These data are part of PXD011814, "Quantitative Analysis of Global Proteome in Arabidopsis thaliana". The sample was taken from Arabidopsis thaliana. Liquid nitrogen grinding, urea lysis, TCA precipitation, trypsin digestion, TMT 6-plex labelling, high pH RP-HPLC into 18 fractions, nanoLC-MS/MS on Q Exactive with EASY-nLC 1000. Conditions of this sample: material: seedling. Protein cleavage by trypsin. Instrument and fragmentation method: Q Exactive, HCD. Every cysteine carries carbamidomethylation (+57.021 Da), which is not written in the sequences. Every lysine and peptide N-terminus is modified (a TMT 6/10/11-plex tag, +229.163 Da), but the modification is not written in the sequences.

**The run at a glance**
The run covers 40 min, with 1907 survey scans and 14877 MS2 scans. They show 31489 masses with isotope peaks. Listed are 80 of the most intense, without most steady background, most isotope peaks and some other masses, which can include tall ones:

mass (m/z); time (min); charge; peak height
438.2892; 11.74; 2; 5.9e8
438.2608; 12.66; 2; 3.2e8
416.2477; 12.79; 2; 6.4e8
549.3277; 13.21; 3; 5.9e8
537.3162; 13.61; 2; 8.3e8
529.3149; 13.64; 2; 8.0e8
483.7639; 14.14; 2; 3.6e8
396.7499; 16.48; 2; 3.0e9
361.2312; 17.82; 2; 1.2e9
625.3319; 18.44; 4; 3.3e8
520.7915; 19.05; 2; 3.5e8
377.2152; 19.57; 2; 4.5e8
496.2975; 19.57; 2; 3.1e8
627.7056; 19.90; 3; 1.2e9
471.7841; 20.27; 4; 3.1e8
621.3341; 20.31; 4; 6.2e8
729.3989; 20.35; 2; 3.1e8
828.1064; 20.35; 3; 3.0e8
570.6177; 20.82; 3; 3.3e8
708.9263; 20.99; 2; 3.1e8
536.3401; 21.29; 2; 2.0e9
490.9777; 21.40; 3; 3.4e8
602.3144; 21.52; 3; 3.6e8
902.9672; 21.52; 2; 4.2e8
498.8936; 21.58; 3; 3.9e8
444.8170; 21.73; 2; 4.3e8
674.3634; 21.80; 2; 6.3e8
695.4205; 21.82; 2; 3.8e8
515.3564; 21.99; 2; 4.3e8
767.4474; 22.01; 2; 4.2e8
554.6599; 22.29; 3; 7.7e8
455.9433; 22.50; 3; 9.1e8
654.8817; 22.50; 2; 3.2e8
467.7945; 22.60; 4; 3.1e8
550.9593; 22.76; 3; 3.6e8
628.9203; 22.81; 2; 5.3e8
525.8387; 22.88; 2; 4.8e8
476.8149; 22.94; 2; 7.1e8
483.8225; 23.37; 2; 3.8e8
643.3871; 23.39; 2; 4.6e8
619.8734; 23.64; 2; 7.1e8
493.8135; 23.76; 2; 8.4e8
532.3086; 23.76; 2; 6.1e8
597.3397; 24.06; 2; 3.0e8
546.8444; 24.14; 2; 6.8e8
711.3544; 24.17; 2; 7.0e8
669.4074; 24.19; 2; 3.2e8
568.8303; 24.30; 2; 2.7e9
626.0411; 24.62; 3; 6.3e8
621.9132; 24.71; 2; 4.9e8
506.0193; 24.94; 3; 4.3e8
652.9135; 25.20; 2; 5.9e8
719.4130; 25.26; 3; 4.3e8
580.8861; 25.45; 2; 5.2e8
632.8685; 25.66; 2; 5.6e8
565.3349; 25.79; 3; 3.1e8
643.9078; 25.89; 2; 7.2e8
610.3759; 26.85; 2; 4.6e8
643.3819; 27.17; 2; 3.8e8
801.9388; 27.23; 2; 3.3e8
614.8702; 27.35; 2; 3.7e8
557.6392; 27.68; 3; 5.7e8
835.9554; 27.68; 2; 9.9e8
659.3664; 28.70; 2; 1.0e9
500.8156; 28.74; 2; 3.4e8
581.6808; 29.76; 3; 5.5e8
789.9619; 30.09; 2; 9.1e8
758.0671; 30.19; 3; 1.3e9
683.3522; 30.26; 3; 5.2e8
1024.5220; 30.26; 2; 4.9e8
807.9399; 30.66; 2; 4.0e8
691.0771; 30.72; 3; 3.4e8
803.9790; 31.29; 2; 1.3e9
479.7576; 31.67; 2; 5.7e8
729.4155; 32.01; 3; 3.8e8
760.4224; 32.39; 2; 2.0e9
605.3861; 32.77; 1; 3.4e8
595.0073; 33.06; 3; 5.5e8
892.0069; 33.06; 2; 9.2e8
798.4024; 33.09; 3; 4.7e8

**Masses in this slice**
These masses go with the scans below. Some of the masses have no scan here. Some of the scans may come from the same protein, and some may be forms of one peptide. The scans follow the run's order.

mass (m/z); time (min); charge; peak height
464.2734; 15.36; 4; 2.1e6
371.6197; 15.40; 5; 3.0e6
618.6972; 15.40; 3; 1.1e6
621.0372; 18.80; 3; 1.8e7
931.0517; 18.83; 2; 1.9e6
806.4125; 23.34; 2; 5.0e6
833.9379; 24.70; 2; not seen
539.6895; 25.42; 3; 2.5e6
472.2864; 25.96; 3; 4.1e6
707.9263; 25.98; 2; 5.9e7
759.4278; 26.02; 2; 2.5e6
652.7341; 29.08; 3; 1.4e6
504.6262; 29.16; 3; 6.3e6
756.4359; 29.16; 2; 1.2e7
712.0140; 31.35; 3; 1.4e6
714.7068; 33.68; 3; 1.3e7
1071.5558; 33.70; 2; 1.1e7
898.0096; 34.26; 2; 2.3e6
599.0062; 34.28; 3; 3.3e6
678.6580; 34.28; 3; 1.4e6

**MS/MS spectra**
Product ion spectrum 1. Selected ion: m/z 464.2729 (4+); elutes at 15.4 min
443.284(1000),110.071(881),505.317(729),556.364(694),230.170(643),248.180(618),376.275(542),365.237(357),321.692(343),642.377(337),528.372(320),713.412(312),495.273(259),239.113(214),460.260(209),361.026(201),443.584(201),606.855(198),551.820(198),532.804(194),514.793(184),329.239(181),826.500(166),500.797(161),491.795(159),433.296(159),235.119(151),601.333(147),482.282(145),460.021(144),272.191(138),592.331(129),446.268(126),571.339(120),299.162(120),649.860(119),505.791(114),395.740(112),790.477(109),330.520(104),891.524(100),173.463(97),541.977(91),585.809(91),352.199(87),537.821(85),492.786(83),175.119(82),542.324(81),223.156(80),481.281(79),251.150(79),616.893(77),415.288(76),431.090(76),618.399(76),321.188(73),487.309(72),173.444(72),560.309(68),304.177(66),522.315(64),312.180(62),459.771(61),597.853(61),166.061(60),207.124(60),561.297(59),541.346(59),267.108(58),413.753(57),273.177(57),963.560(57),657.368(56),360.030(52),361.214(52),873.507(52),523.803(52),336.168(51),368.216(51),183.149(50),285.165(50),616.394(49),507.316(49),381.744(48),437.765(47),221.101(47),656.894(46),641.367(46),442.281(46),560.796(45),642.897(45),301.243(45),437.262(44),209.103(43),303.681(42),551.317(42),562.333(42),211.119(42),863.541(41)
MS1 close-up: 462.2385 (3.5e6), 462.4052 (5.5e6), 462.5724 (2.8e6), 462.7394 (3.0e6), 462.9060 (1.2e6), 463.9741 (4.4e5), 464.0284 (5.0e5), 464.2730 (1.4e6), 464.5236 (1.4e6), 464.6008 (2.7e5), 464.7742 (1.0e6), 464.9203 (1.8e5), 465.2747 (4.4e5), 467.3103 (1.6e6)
Candidates:
  VNIPHTHLAHEK	near certain, 99%
Peaks accounted for: 443.28 = b2, 110.07 = imm(H), 505.32 = y2, 556.36 = b3, 230.17 = tag ion, 376.28 = y1, 321.69 = y3++, 642.38 = y3, 528.37 = a3, 713.41 = y4, 239.11 = HT internal, 606.86 = b9++, 532.80 = y7++, 514.79 = b7++, 329.24 = b1, 826.50 = y5, 235.12 = PH internal, 601.33 = y8++, 482.28 = y6++, 460.02 = precursor-NH3++++, 592.33 = y8-H2O++, 446.27 = b6++, 571.34 = b8++, 649.86 = y9++, 505.79 = b7-H2O++, 395.74 = b5++, 790.48 = b5, 891.52 = b6, 352.20 = THL internal, 223.16 = HL-CO internal, 251.15 = HL internal, 415.29 = a2, 487.31 = y2-H2O, 459.77 = precursor-H2O++++, 597.85 = b9-H2O++, 207.12 = PH-CO internal, 267.11 = HE internal, 413.75 = y5++, 963.56 = y6, 873.51 = b6-H2O, 523.80 = y7-H2O++, 336.17 = PHT internal, 437.77 = b6-H2O++ 13C, 221.10 = HT-H2O internal, 301.24 = a1, 437.26 = b6-H2O++, 209.10 = AH internal, 562.33 = b8-H2O++, 211.12 = HT-CO internal

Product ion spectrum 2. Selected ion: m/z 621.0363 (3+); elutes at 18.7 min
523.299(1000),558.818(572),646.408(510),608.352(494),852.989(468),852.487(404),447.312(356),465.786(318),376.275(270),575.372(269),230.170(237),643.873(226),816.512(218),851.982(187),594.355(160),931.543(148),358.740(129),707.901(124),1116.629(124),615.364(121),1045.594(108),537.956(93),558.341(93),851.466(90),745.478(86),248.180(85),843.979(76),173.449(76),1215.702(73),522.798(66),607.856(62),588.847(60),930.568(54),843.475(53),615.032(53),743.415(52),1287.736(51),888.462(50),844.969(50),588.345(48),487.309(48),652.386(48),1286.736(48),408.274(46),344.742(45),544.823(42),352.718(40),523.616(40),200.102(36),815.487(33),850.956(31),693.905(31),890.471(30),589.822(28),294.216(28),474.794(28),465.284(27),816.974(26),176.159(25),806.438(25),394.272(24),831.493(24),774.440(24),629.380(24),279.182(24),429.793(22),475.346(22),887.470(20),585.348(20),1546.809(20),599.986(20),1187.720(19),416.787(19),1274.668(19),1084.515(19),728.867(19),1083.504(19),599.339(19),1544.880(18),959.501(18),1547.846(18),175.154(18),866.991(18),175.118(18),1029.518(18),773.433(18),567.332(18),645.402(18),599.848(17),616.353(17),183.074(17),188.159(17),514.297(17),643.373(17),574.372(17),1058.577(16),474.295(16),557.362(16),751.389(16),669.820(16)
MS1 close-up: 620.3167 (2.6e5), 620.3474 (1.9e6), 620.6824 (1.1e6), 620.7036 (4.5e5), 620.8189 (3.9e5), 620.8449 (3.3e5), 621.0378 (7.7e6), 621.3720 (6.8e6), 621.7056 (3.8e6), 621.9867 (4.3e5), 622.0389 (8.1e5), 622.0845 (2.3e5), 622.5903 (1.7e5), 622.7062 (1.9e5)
Candidates:
  KEVDDAVAQAK	near certain, 99%
Peaks accounted for: 523.30 = b5++, 558.82 = b6++, 646.41 = y4, 608.35 = b7++, 447.31 = y2, 465.79 = b4++, 376.28 = y1, 575.37 = y3, 230.17 = tag ion, 643.87 = b8++, 816.51 = y6, 931.54 = y7, 358.74 = b2++, 707.90 = b9++, 1116.63 = b6, 615.36 = precursor-NH3+++, 1045.59 = b5, 558.34 = y3-NH3, 745.48 = y5, 1215.70 = b7, 930.57 = b4, 615.03 = precursor-H2O+++, 743.42 = b10++, 1287.74 = b8 13C, 1286.74 = b8, 408.27 = b3++, 200.10 = AQ internal, 294.22 = b1++, 629.38 = y4-NH3, 1274.67 = y10, 514.30 = b5-H2O++, 557.36 = y3-H2O

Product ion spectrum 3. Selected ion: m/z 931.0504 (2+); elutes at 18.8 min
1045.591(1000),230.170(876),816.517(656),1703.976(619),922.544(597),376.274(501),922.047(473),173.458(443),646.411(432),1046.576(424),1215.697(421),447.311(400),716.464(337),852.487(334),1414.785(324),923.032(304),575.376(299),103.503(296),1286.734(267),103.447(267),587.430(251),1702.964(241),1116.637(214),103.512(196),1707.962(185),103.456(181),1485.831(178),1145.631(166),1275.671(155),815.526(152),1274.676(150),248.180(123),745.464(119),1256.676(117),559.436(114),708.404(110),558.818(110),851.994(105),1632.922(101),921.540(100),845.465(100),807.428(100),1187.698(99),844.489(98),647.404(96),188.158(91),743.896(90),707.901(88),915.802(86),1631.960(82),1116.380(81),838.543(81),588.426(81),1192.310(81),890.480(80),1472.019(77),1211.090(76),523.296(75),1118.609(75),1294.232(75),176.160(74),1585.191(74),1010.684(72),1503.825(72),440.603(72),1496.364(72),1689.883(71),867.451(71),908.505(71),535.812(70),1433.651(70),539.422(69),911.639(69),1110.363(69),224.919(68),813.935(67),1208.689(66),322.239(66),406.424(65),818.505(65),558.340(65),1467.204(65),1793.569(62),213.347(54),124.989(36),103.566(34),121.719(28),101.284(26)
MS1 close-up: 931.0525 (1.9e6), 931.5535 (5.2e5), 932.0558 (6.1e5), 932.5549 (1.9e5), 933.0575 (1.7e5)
Same neutral mass as scan 2, in a different charge state and at about the same time. The peaks in common include that scan's b9++, y1, y2, y3, y4, y5, y6 and y10.
Candidates:
  KEVDDAVAQAK	near certain, 99%
Peaks accounted for: 1045.59 = b5, 230.17 = tag ion, 816.52 = y6, 922.54 = precursor-NH3++, 376.27 = y1, 922.05 = precursor-H2O++, 646.41 = y4, 1046.58 = y8, 1215.70 = b7, 447.31 = y2, 716.46 = b2, 1414.79 = b9, 575.38 = y3, 1286.73 = b8, 587.43 = b1, 1116.64 = b6, 1485.83 = b10, 1145.63 = y9, 1275.67 = y10 13C, 815.53 = b3, 1274.68 = y10, 745.46 = y5, 1256.68 = y10-H2O, 559.44 = a1, 708.40 = b9++ 13C, 558.82 = b6++, 1187.70 = a7, 707.90 = b9++, 523.30 = b5++, 558.34 = y3-NH3

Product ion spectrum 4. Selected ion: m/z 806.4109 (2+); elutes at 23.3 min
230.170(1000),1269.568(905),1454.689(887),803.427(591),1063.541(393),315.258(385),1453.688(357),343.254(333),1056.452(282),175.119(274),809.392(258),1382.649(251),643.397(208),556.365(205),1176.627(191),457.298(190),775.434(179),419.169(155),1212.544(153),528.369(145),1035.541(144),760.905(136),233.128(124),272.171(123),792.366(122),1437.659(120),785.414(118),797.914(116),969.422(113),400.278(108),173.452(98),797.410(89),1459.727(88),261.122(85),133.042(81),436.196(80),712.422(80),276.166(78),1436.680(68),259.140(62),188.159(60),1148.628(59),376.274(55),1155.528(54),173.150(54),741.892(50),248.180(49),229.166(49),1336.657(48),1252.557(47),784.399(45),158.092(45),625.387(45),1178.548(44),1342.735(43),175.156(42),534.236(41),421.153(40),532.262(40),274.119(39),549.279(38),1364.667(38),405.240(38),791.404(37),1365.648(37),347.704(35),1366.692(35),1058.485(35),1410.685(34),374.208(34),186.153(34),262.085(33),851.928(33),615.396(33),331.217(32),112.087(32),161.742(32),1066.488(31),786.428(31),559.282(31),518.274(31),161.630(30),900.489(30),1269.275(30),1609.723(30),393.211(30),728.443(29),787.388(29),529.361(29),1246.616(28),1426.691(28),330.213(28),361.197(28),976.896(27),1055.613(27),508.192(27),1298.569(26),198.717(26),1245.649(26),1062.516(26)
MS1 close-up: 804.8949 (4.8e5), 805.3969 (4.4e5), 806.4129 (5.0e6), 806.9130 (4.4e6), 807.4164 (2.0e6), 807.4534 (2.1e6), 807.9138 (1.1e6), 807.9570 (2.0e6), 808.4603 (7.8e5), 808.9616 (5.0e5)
Candidates:
  IGGVSCPYICTR	near certain, 99%
Peaks accounted for: 230.17 = tag ion, 1269.57 = y11, 803.43 = b6, 1063.54 = b8, 315.26 = a1, 343.25 = b1, 1056.45 = y8, 175.12 = y1, 809.39 = y6, 643.40 = b5, 556.37 = b4, 1176.63 = b9, 457.30 = b3, 775.43 = a6, 419.17 = y3-NH3, 1212.54 = y10, 528.37 = a4, 1035.54 = a8, 233.13 = PY-CO internal, 792.37 = y6-NH3, 785.41 = b6-H2O, 797.91 = precursor-H2O++ 13C, 969.42 = y7, 400.28 = b2, 797.41 = precursor-H2O++, 261.12 = PY internal, 133.04 = imm(C(cam)), 436.20 = y3, 276.17 = y2, 259.14 = y2-NH3, 1148.63 = a9, 1155.53 = y9, 1336.66 = b10, 158.09 = y1-NH3, 625.39 = b5-H2O, 534.24 = CPYI internal, 421.15 = CPY internal, 274.12 = IC internal, 549.28 = y4, 374.21 = PYI internal, 262.09 = CT internal, 112.09 = imm(R-NH3), 900.49 = b7

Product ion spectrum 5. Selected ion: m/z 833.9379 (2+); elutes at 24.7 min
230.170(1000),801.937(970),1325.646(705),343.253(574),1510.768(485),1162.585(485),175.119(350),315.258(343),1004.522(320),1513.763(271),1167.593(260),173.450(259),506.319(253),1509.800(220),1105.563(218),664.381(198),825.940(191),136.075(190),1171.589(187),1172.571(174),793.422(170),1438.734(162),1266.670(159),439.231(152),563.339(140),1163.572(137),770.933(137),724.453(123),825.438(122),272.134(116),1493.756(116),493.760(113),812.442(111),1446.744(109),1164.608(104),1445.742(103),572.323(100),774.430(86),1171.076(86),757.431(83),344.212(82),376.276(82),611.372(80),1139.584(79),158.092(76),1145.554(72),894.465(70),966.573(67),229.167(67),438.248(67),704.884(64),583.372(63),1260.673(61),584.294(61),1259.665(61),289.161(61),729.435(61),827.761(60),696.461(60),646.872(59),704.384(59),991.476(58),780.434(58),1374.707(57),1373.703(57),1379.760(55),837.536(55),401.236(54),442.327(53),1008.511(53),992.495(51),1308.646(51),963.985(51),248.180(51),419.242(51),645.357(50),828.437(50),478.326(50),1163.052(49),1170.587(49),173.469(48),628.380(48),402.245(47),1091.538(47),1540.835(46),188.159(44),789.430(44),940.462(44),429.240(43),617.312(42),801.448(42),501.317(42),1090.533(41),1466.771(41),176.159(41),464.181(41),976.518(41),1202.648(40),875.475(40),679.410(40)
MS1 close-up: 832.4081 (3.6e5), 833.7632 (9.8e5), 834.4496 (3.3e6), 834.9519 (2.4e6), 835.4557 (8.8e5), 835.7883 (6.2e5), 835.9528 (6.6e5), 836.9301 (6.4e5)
Candidates:
  NGPIILEM(ox)DTYR	very likely, 90%
Peaks accounted for: 230.17 = tag ion, 801.94 = precursor-CH4SO++, 175.12 = y1, 136.08 = imm(Y), 439.23 = y3, 724.45 = b5, 344.21 = b1, 611.37 = b4, 158.09 = y1-NH3, 966.57 = b7, 583.37 = a4, 1260.67 = y11-CH4SO 13C, 1259.67 = y11-CH4SO, 696.46 = a5, 837.54 = b6, 401.24 = b2
Likely co-fragmented peptide: LYGPNTEYVINR/2 at m/z 834.45, with 289.16 = y2, 402.25 = y3, 501.32 = y4, 506.32 = b2, 563.34 = b3, 664.38 = y5, 774.43 = b5, 793.42 = y6, 875.48 = b6, 894.47 = y7, 1004.52 = b7, 1008.51 = y8, 1105.56 = y9, 1162.59 = y10, 1167.59 = b8, 1325.65 = y11

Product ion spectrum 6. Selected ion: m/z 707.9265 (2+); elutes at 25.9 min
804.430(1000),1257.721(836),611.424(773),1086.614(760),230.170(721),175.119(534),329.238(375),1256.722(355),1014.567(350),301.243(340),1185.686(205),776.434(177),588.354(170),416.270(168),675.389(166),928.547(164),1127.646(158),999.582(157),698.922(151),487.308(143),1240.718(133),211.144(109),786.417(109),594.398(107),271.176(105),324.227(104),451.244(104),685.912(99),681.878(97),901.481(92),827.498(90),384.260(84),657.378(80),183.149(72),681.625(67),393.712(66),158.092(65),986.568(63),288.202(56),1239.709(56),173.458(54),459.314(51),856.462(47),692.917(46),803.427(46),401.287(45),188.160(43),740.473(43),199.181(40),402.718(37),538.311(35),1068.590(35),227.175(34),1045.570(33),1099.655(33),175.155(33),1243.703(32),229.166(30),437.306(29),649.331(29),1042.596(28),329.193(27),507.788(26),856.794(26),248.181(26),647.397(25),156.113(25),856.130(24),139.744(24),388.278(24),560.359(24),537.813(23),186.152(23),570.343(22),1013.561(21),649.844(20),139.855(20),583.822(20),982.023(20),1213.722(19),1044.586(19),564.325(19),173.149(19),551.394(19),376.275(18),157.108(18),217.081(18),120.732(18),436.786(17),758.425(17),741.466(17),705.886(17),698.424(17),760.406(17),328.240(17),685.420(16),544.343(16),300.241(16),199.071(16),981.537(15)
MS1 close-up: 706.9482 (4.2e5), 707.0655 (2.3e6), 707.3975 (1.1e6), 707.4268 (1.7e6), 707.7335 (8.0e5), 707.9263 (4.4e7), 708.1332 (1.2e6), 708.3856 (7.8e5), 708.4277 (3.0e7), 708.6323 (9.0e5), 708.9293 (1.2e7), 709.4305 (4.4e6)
Candidates:
  VSATSEPLLLR	near certain, 99%
Peaks accounted for: 804.43 = b6, 611.42 = y5, 1086.61 = y10, 230.17 = tag ion, 175.12 = y1, 329.24 = b1, 1014.57 = b8, 301.24 = a1, 776.43 = a6, 588.35 = b4, 416.27 = b2, 675.39 = b5, 928.55 = y8, 1127.65 = b9, 999.58 = y9, 698.92 = precursor-H2O++, 487.31 = b3, 211.14 = PL internal, 786.42 = b6-H2O, 594.40 = y5-NH3, 271.18 = y2-NH3, 324.23 = PLL internal, 901.48 = b7, 827.50 = y7, 384.26 = y3-NH3, 657.38 = b5-H2O, 183.15 = PL-CO internal, 158.09 = y1-NH3, 986.57 = a8, 288.20 = y2, 459.31 = a3, 401.29 = y3, 740.47 = y6, 199.18 = LL-CO internal, 227.18 = LL internal, 1099.66 = a9, 647.40 = a5, 388.28 = a2, 560.36 = a4, 570.34 = b4-H2O, 157.11 = y1-H2O, 217.08 = SE internal, 199.07 = SE-H2O internal

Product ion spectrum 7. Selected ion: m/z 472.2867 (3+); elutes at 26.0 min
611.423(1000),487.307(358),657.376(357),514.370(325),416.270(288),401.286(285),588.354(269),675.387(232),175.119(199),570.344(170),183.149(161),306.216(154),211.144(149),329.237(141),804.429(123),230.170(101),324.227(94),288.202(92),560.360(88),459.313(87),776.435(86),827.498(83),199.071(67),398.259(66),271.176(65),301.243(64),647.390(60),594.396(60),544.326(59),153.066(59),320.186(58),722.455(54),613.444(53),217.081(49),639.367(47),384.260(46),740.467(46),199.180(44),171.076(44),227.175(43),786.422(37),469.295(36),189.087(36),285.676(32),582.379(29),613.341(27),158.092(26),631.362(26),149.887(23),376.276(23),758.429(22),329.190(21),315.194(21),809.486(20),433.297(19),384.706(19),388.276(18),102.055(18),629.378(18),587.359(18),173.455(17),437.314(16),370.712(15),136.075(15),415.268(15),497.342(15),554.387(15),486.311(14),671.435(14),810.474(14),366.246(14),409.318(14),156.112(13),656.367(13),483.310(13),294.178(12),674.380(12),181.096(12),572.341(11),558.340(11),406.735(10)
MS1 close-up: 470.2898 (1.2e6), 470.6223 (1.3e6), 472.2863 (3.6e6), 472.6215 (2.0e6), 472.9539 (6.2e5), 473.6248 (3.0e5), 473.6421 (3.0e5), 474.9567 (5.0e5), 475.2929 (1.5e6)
Same neutral mass as scan 6, in a different charge state and at about the same time. Shared peaks include that scan's b5, b6, y1, y2, y3, y5, y6 and y7.
Candidates:
  VSATSEPLLLR	near certain, 99%
Peaks accounted for: 611.42 = y5, 487.31 = b3, 657.38 = b5-H2O, 514.37 = y4, 416.27 = b2, 401.29 = y3, 588.35 = b4, 675.39 = b5, 175.12 = y1, 570.34 = b4-H2O, 183.15 = PL-CO internal, 306.22 = y5++, 211.14 = PL internal, 329.24 = b1, 804.43 = b6, 230.17 = tag ion, 324.23 = PLL internal, 288.20 = y2, 560.36 = a4, 459.31 = a3, 776.44 = a6, 827.50 = y7, 199.07 = SE-H2O internal, 398.26 = b2-H2O, 271.18 = y2-NH3, 301.24 = a1, 647.39 = a5, 594.40 = y5-NH3, 722.46 = y6-H2O, 217.08 = SE internal, 384.26 = y3-NH3, 740.47 = y6, 199.18 = LL-CO internal, 171.08 = TS-H2O internal, 227.18 = LL internal, 786.42 = b6-H2O, 469.30 = b3-H2O, 189.09 = TS internal, 158.09 = y1-NH3, 809.49 = y7-H2O, 388.28 = a2, 102.06 = imm(E), 437.31 = PLLL internal, 497.34 = y4-NH3, 810.47 = y7-NH3

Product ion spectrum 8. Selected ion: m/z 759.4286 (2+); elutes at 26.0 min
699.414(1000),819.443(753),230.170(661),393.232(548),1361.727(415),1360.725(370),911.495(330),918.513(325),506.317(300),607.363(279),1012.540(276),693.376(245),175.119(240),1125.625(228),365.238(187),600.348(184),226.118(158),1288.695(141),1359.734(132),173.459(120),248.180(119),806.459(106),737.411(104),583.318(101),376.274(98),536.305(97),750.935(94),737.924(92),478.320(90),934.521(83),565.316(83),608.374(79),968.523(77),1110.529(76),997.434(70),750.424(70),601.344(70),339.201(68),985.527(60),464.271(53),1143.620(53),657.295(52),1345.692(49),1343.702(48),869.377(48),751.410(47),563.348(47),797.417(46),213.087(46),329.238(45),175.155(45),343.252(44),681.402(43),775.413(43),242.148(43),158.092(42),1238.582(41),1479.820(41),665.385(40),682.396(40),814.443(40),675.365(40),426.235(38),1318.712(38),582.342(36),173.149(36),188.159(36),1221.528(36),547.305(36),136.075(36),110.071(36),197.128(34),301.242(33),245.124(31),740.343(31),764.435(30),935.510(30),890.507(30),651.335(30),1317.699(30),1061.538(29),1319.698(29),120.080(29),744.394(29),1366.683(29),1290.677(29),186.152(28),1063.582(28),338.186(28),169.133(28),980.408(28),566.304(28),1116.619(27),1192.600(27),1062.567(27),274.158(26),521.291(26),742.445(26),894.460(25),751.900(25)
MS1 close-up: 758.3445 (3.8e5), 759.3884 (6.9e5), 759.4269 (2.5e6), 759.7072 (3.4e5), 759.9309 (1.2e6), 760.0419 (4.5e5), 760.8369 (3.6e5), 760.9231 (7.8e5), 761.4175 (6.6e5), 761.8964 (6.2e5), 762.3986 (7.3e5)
Candidates:
  YITPDVPQLSR	near certain, 99%
Peaks accounted for: 699.41 = y6, 819.44 = b5, 230.17 = tag ion, 393.23 = b1, 911.50 = y8, 918.51 = b6, 506.32 = b2, 607.36 = b3, 1012.54 = y9, 175.12 = y1, 1125.63 = y10, 365.24 = a1, 600.35 = y5, 226.12 = PQ internal, 583.32 = y5-NH3, 478.32 = a2, 750.42 = precursor-H2O++, 339.20 = PQL internal, 1143.62 = b8, 797.42 = y7-NH3, 213.09 = PD internal, 681.40 = y6-H2O, 242.15 = QL internal, 158.09 = y1-NH3, 814.44 = y7, 426.24 = PQLS internal, 136.08 = imm(Y), 197.13 = VP internal, 245.12 = y2-NH3, 169.13 = VP-CO internal, 894.46 = y8-NH3

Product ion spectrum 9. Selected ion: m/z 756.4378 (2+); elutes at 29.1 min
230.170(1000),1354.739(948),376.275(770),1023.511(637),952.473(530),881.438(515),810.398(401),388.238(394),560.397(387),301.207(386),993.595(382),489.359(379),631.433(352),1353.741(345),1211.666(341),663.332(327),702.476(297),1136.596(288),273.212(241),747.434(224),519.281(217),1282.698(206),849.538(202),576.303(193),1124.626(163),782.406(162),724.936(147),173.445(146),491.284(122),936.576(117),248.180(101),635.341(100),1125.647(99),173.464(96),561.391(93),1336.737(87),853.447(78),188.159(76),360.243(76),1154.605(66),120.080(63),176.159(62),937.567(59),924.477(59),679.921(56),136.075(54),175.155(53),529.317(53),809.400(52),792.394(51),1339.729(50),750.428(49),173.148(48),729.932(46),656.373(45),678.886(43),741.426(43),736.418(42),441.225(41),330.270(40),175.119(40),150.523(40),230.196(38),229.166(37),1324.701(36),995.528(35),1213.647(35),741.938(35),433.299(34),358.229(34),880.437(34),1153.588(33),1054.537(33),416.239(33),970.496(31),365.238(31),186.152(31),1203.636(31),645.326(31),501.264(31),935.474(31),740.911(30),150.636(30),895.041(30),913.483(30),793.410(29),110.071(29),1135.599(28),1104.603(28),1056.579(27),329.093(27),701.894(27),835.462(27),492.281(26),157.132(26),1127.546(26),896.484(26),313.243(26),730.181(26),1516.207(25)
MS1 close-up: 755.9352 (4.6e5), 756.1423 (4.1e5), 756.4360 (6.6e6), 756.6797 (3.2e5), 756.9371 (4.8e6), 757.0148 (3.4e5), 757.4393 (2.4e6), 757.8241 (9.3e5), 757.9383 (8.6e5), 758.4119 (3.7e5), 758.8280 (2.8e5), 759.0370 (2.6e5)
Candidates:
  ASMGSFAAALK	near certain, 99%
Peaks accounted for: 230.17 = tag ion, 376.28 = y1, 1023.51 = b9, 952.47 = b8, 881.44 = b7, 810.40 = b6, 388.24 = b2, 560.40 = y3, 301.21 = b1, 993.60 = y8, 489.36 = y2, 631.43 = y4, 1211.67 = y10, 663.33 = b5, 702.48 = y5, 1136.60 = b10, 273.21 = a1, 747.43 = precursor-H2O++, 519.28 = b3, 849.54 = y6, 576.30 = b4, 1124.63 = y9, 782.41 = a6, 491.28 = a3, 936.58 = y7, 635.34 = a5, 853.45 = a7, 360.24 = a2, 120.08 = imm(F), 924.48 = a8, 792.39 = b6-H2O, 645.33 = b5-H2O, 501.26 = b3-H2O

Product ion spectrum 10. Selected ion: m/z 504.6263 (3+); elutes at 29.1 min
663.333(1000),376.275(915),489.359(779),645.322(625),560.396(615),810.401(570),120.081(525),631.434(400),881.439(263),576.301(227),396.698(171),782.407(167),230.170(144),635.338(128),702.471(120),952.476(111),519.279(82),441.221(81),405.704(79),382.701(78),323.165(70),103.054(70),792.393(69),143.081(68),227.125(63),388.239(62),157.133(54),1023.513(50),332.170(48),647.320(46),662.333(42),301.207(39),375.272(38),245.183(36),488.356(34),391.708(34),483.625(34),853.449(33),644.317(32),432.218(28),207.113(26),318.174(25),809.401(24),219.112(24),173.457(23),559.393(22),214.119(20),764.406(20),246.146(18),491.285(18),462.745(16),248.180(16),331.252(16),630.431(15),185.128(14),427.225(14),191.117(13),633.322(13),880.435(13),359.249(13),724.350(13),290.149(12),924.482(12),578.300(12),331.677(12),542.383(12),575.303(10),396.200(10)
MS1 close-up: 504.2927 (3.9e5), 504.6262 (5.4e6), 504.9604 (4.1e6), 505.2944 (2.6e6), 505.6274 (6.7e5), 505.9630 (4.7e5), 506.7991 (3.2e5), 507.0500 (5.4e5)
The same neutral mass as scan 9, in a different charge state and at about the same time. Recurring here: that scan's b7, b8, b9, y1, y2, y3, y4 and y5.
Candidates:
  ASMGSFAAALK	near certain, 99%
Peaks accounted for: 663.33 = b5, 376.28 = y1, 489.36 = y2, 645.32 = b5-H2O, 560.40 = y3, 810.40 = b6, 120.08 = imm(F), 631.43 = y4, 881.44 = b7, 576.30 = b4, 782.41 = a6, 230.17 = tag ion, 635.34 = a5, 702.47 = y5, 952.48 = b8, 519.28 = b3, 792.39 = b6-H2O, 143.08 = AA internal, 388.24 = b2, 157.13 = AL-CO internal, 1023.51 = b9, 301.21 = b1, 245.18 = y2++, 853.45 = a7, 219.11 = FA internal, 214.12 = AAA internal, 491.29 = a3, 185.13 = AL internal, 191.12 = FA-CO internal, 359.25 = y1-NH3, 290.15 = FAA internal, 924.48 = a8, 542.38 = y3-H2O

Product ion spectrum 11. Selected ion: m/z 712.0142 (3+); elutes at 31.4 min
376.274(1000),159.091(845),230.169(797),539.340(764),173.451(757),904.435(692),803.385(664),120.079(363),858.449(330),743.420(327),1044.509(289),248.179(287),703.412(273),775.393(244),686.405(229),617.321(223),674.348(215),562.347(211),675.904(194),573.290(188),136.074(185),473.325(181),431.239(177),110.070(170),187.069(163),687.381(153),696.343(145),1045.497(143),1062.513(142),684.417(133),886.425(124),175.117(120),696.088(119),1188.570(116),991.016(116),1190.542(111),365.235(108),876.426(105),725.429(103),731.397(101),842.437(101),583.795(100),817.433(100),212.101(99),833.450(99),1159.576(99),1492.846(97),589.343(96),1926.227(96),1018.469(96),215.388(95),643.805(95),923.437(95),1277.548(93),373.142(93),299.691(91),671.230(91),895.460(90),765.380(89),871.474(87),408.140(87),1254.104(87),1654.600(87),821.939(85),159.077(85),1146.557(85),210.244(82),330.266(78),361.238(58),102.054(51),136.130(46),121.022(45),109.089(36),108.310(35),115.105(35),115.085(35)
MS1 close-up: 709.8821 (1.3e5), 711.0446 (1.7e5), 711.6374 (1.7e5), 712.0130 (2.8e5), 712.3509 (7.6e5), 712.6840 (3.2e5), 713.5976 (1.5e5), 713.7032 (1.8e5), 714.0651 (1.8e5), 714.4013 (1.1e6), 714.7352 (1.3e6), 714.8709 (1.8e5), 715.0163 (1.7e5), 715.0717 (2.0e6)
Candidates:
  NSWGETWGEN(deam)GFYK	very likely, 90%
Peaks accounted for: 376.27 = y1, 159.09 = imm(W), 230.17 = tag ion, 539.34 = y2, 904.44 = b6, 803.39 = b5, 120.08 = imm(F), 858.45 = y5, 743.42 = y4, 1044.51 = y7, 775.39 = a5, 686.41 = y3, 617.32 = b3, 674.35 = b4, 136.07 = imm(Y), 431.24 = b2, 187.07 = GE internal, 886.43 = b6-H2O, 159.08 = GE-CO internal, 102.05 = imm(E)

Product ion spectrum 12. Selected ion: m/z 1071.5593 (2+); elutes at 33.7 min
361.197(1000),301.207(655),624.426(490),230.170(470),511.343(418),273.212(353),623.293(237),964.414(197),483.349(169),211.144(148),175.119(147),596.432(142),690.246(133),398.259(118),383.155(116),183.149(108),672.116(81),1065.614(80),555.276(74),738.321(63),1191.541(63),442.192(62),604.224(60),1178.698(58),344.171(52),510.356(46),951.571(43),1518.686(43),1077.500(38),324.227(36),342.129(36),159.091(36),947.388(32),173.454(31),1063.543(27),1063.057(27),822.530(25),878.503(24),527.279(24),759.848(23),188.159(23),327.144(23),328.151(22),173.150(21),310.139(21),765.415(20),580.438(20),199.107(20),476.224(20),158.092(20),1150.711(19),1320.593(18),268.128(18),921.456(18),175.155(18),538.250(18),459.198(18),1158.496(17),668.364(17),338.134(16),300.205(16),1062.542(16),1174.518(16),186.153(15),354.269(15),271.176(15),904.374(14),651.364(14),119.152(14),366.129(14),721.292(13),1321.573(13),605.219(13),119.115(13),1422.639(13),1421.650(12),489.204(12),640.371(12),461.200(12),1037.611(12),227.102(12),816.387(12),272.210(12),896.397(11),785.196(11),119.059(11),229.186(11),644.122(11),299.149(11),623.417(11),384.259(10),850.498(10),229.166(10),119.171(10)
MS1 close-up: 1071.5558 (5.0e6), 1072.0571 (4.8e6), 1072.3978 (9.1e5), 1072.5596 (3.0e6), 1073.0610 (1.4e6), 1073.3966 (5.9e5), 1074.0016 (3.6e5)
Candidates:
  APILPTENLPEDFDWR	near certain, 99%
Peaks accounted for: 361.20 = y2, 301.21 = b1, 624.43 = b4, 230.17 = tag ion, 511.34 = b3, 273.21 = a1, 623.29 = y4, 964.41 = y7, 483.35 = a3, 211.14 = PI internal, 175.12 = y1, 596.43 = a4, 398.26 = b2, 183.15 = PI-CO internal, 1065.61 = b8, 555.28 = PTENL internal, 738.32 = y5, 1191.54 = y9, 442.19 = PTEN internal, 604.22 = PEDFD internal, 1178.70 = b9, 344.17 = y2-NH3, 951.57 = b7, 1518.69 = y12, 1077.50 = y8, 324.23 = PIL internal, 342.13 = PED internal, 159.09 = imm(W), 947.39 = y7-NH3, 822.53 = b6, 759.85 = y12++, 328.15 = PTE internal, 310.14 = PTE-H2O internal, 199.11 = PT internal, 476.22 = y3, 158.09 = y1-NH3, 1320.59 = y10, 921.46 = y15++, 459.20 = y3-NH3, 1062.54 = precursor-H2O++, 1174.52 = y9-NH3, 721.29 = y5-NH3, 1037.61 = a8, 227.10 = PE internal, 816.39 = y13++

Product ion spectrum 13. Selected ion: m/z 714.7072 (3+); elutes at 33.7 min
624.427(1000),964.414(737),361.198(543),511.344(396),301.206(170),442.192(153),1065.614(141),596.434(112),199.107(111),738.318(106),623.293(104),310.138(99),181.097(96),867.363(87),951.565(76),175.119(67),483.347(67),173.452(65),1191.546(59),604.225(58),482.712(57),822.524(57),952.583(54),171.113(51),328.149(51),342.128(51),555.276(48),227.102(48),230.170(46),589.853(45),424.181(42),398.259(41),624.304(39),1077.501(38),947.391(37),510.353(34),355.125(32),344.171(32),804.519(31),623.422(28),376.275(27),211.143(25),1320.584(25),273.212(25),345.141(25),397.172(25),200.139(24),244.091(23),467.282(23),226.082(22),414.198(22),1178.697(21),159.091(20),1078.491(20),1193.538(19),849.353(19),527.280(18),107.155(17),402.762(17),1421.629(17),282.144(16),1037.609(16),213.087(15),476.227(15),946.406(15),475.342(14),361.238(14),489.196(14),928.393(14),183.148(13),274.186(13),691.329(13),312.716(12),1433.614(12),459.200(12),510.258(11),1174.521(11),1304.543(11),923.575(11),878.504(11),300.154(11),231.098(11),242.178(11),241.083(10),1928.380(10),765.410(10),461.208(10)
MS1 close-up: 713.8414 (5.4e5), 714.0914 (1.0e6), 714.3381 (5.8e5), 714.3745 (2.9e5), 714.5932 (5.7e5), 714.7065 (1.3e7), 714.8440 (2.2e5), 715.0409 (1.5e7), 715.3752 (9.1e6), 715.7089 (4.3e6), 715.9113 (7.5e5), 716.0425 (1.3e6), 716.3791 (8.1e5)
Same neutral mass as scan 12, in a different charge state and at about the same time. Shared peaks include scan 12's y2, y3, y4, y5, y7, y8, y9 and y10.
Candidates:
  APILPTENLPEDFDWR	near certain, 99%
Peaks accounted for: 624.43 = b4, 964.41 = y7, 361.20 = y2, 511.34 = b3, 301.21 = b1, 442.19 = PTEN internal, 1065.61 = b8, 596.43 = a4, 199.11 = PT internal, 738.32 = y5, 623.29 = y4, 310.14 = PTE-H2O internal, 181.10 = PT-H2O internal, 867.36 = y6, 951.57 = b7, 175.12 = y1, 483.35 = a3, 1191.55 = y9, 604.23 = PEDFD internal, 482.71 = y7++, 822.52 = b6, 171.11 = PT-CO internal, 328.15 = PTE internal, 342.13 = PED internal, 555.28 = PTENL internal, 227.10 = PE internal, 230.17 = tag ion, 398.26 = b2, 1077.50 = y8, 947.39 = y7-NH3, 344.17 = y2-NH3, 804.52 = b6-H2O, 211.14 = PI internal, 1320.58 = y10, 273.21 = a1, 345.14 = TEN internal, 244.09 = EN internal, 226.08 = EN-H2O internal, 1178.70 = b9, 159.09 = imm(W), 849.35 = y6-H2O, 1421.63 = y11, 213.09 = TE-H2O internal, 476.23 = y3, 946.41 = y7-H2O, 489.20 = PEDF internal, 183.15 = PI-CO internal, 459.20 = y3-NH3, 1174.52 = y9-NH3, 923.58 = a7, 231.10 = TE internal

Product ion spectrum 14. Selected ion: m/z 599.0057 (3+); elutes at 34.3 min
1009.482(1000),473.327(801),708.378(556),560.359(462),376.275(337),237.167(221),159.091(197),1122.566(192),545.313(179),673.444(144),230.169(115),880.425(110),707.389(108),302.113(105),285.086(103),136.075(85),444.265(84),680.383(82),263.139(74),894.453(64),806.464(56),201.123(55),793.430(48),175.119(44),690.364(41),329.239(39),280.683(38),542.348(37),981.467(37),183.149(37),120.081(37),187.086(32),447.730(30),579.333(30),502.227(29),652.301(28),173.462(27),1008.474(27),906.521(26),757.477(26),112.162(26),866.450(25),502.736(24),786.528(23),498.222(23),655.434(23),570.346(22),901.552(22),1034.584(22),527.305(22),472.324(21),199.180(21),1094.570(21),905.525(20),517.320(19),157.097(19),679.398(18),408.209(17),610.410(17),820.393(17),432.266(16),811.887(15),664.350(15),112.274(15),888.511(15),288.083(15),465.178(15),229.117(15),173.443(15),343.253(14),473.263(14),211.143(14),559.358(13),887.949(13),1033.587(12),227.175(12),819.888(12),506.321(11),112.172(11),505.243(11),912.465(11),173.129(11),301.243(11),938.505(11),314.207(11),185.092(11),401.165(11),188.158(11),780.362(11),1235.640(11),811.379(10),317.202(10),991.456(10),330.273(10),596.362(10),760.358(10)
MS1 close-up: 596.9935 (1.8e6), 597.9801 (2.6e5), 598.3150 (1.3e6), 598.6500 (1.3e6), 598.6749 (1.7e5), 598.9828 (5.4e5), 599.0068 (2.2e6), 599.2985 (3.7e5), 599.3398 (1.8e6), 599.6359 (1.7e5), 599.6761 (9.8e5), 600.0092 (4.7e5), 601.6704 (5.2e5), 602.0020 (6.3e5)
Candidates:
  VDTYWDLLSPK	near certain, 99%
Peaks accounted for: 1009.48 = b6, 473.33 = y2, 708.38 = b4, 560.36 = y3, 376.28 = y1, 237.17 = y2++, 159.09 = imm(W), 1122.57 = b7, 545.31 = b3, 673.44 = y4, 230.17 = tag ion, 302.11 = WD internal, 136.08 = imm(Y), 444.27 = b2, 680.38 = a4, 894.45 = b5, 201.12 = LS internal, 690.36 = b4-H2O, 329.24 = b1, 280.68 = y3++, 542.35 = y3-H2O, 786.53 = y5, 655.43 = y4-H2O, 901.55 = y6, 527.31 = b3-H2O, 199.18 = LL-CO internal, 1094.57 = a7, 517.32 = a3, 157.10 = SP-CO internal, 465.18 = YWD internal, 229.12 = DL internal, 227.18 = LL internal, 173.13 = LS-CO internal, 301.24 = a1, 314.21 = LLS internal, 185.09 = SP internal, 1235.64 = b8

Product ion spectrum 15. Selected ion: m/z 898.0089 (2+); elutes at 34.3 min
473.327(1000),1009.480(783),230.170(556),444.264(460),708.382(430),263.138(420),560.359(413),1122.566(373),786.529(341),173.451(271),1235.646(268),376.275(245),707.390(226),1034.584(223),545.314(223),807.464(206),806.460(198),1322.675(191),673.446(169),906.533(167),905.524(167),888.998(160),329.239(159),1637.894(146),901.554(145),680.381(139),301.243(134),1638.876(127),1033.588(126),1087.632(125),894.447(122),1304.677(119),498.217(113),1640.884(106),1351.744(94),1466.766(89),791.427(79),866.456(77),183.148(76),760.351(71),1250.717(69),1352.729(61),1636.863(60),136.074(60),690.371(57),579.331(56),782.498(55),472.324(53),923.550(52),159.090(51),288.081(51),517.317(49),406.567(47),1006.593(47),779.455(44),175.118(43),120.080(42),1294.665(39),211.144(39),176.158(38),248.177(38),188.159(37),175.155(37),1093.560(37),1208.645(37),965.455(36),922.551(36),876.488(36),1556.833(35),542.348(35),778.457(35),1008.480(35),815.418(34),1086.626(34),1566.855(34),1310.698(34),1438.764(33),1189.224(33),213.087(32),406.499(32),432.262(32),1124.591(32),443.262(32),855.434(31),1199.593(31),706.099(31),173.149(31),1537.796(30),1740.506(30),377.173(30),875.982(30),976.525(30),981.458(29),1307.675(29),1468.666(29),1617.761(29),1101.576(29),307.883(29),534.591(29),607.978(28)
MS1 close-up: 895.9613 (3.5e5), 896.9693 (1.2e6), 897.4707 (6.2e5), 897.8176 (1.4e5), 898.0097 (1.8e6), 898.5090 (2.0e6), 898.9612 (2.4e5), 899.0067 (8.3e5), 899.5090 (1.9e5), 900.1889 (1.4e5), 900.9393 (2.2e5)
The same neutral mass as scan 14, at another charge and at about the same time. Shared peaks include scan 14's b7, b8, y1, y2, y3, y4, y5 and y6.
Candidates:
  VDTYWDLLSPK	near certain, 99%
Peaks accounted for: 473.33 = y2, 1009.48 = b6, 230.17 = tag ion, 444.26 = b2, 708.38 = b4, 560.36 = y3, 1122.57 = b7, 786.53 = y5, 1235.65 = b8, 376.28 = y1, 545.31 = b3, 1322.68 = b9, 673.45 = y4, 889.00 = precursor-H2O++, 329.24 = b1, 901.55 = y6, 680.38 = a4, 301.24 = a1, 1087.63 = y7, 894.45 = b5, 1304.68 = b9-H2O, 1351.74 = y9, 1466.77 = y10, 866.46 = a5, 136.07 = imm(Y), 690.37 = b4-H2O, 159.09 = imm(W), 517.32 = a3, 542.35 = y3-H2O

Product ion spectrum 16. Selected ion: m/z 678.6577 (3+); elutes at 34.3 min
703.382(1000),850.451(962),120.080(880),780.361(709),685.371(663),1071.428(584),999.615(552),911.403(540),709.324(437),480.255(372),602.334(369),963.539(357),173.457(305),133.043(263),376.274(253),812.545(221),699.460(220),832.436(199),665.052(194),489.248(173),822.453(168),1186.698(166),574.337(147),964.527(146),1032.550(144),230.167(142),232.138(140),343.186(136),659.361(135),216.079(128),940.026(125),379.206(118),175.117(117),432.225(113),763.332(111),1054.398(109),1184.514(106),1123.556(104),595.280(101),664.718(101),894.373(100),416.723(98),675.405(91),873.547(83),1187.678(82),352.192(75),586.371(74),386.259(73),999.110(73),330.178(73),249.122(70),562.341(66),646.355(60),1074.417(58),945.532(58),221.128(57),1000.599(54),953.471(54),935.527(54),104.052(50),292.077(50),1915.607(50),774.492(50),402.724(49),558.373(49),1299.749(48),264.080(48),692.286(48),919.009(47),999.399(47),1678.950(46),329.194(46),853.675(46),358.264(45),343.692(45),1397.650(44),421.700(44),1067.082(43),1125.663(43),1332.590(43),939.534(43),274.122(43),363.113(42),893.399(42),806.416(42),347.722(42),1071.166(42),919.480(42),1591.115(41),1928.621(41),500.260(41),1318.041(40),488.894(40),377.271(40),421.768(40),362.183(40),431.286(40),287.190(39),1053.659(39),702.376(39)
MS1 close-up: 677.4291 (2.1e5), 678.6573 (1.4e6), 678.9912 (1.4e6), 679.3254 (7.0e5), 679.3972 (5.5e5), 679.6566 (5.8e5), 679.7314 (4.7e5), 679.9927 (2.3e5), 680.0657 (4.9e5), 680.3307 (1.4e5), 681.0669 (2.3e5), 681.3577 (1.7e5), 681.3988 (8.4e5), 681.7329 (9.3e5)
Candidates:
  SDGLTFLCMANDTFGR	near certain, 99%
Peaks accounted for: 703.38 = b5, 850.45 = b6, 120.08 = imm(F), 780.36 = y7, 685.37 = b5-H2O, 1071.43 = y9, 911.40 = y8, 709.32 = y6, 480.26 = y4, 602.33 = b4, 963.54 = b7, 133.04 = imm(C(cam)), 832.44 = b6-H2O, 489.25 = b3, 822.45 = a6, 574.34 = a4, 230.17 = tag ion, 232.14 = y2, 379.21 = y3, 175.12 = y1, 432.23 = b2, 763.33 = y7-NH3, 1054.40 = y9-NH3, 1184.51 = y10, 1123.56 = b8, 595.28 = y5, 894.37 = y8-NH3, 249.12 = TF internal, 945.53 = b7-H2O, 221.13 = TF-CO internal, 104.05 = imm(M), 292.08 = CM internal, 692.29 = y6-NH3, 274.12 = LC internal, 363.11 = CMA internal, 893.40 = y8-H2O, 362.18 = y3-NH3

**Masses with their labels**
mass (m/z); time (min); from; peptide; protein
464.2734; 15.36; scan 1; VNIPHTHLAHEK; At3g23300 (or a close relative)
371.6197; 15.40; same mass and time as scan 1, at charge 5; VNIPHTHLAHEK; At3g23300 (or a close relative)
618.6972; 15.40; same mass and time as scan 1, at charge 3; VNIPHTHLAHEK; At3g23300 (or a close relative)
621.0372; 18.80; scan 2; KEVDDAVAQAK; IAR4
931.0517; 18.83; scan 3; KEVDDAVAQAK; IAR4
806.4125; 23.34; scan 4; IGGVSCPYICTR; RD19A
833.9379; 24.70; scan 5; NGPIILEM(ox)DTYR; IAR4
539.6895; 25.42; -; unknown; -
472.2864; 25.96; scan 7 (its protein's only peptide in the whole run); VSATSEPLLLR; HEME2 (rests on one peptide)
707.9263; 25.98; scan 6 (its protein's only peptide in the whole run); VSATSEPLLLR; HEME2 (rests on one peptide)
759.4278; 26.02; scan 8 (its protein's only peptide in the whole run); YITPDVPQLSR; SEOB (rests on one peptide)
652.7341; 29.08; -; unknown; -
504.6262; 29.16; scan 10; ASMGSFAAALK; At3g23300 (or a close relative)
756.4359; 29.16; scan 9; ASMGSFAAALK; At3g23300 (or a close relative)
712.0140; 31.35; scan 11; NSWGETWGEN(deam)GFYK; RD19A
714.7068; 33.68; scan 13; APILPTENLPEDFDWR; RD19A
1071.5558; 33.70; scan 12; APILPTENLPEDFDWR; RD19A
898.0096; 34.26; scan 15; VDTYWDLLSPK; At3g23300
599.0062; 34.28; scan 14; VDTYWDLLSPK; At3g23300
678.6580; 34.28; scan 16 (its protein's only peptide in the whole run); SDGLTFLCMANDTFGR; VAMP714 (rests on one peptide)

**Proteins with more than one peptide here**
- Scans 1, 9, 10, 14 and 15: 3 peptides of Probable methyltransferase PMT1 (At3g23300, Q8H118). These scans cover residues 150-161, 439-449 and 463-473 of its 611 residues. 2 of the peptides could also come from a close relative.
- Scans 2, 3 and 5: 2 peptides of Pyruvate dehydrogenase E1 component subunit alpha-2, mitochondrial (IAR4, Q8H1Y0). These scans cover residues 280-291 and 347-357 of its 393 residues.
- Scans 4, 11, 12 and 13: 3 peptides of Cysteine protease RD19A (RD19A, P43296). These scans cover residues 127-142, 287-298 and 329-342 of its 368 residues.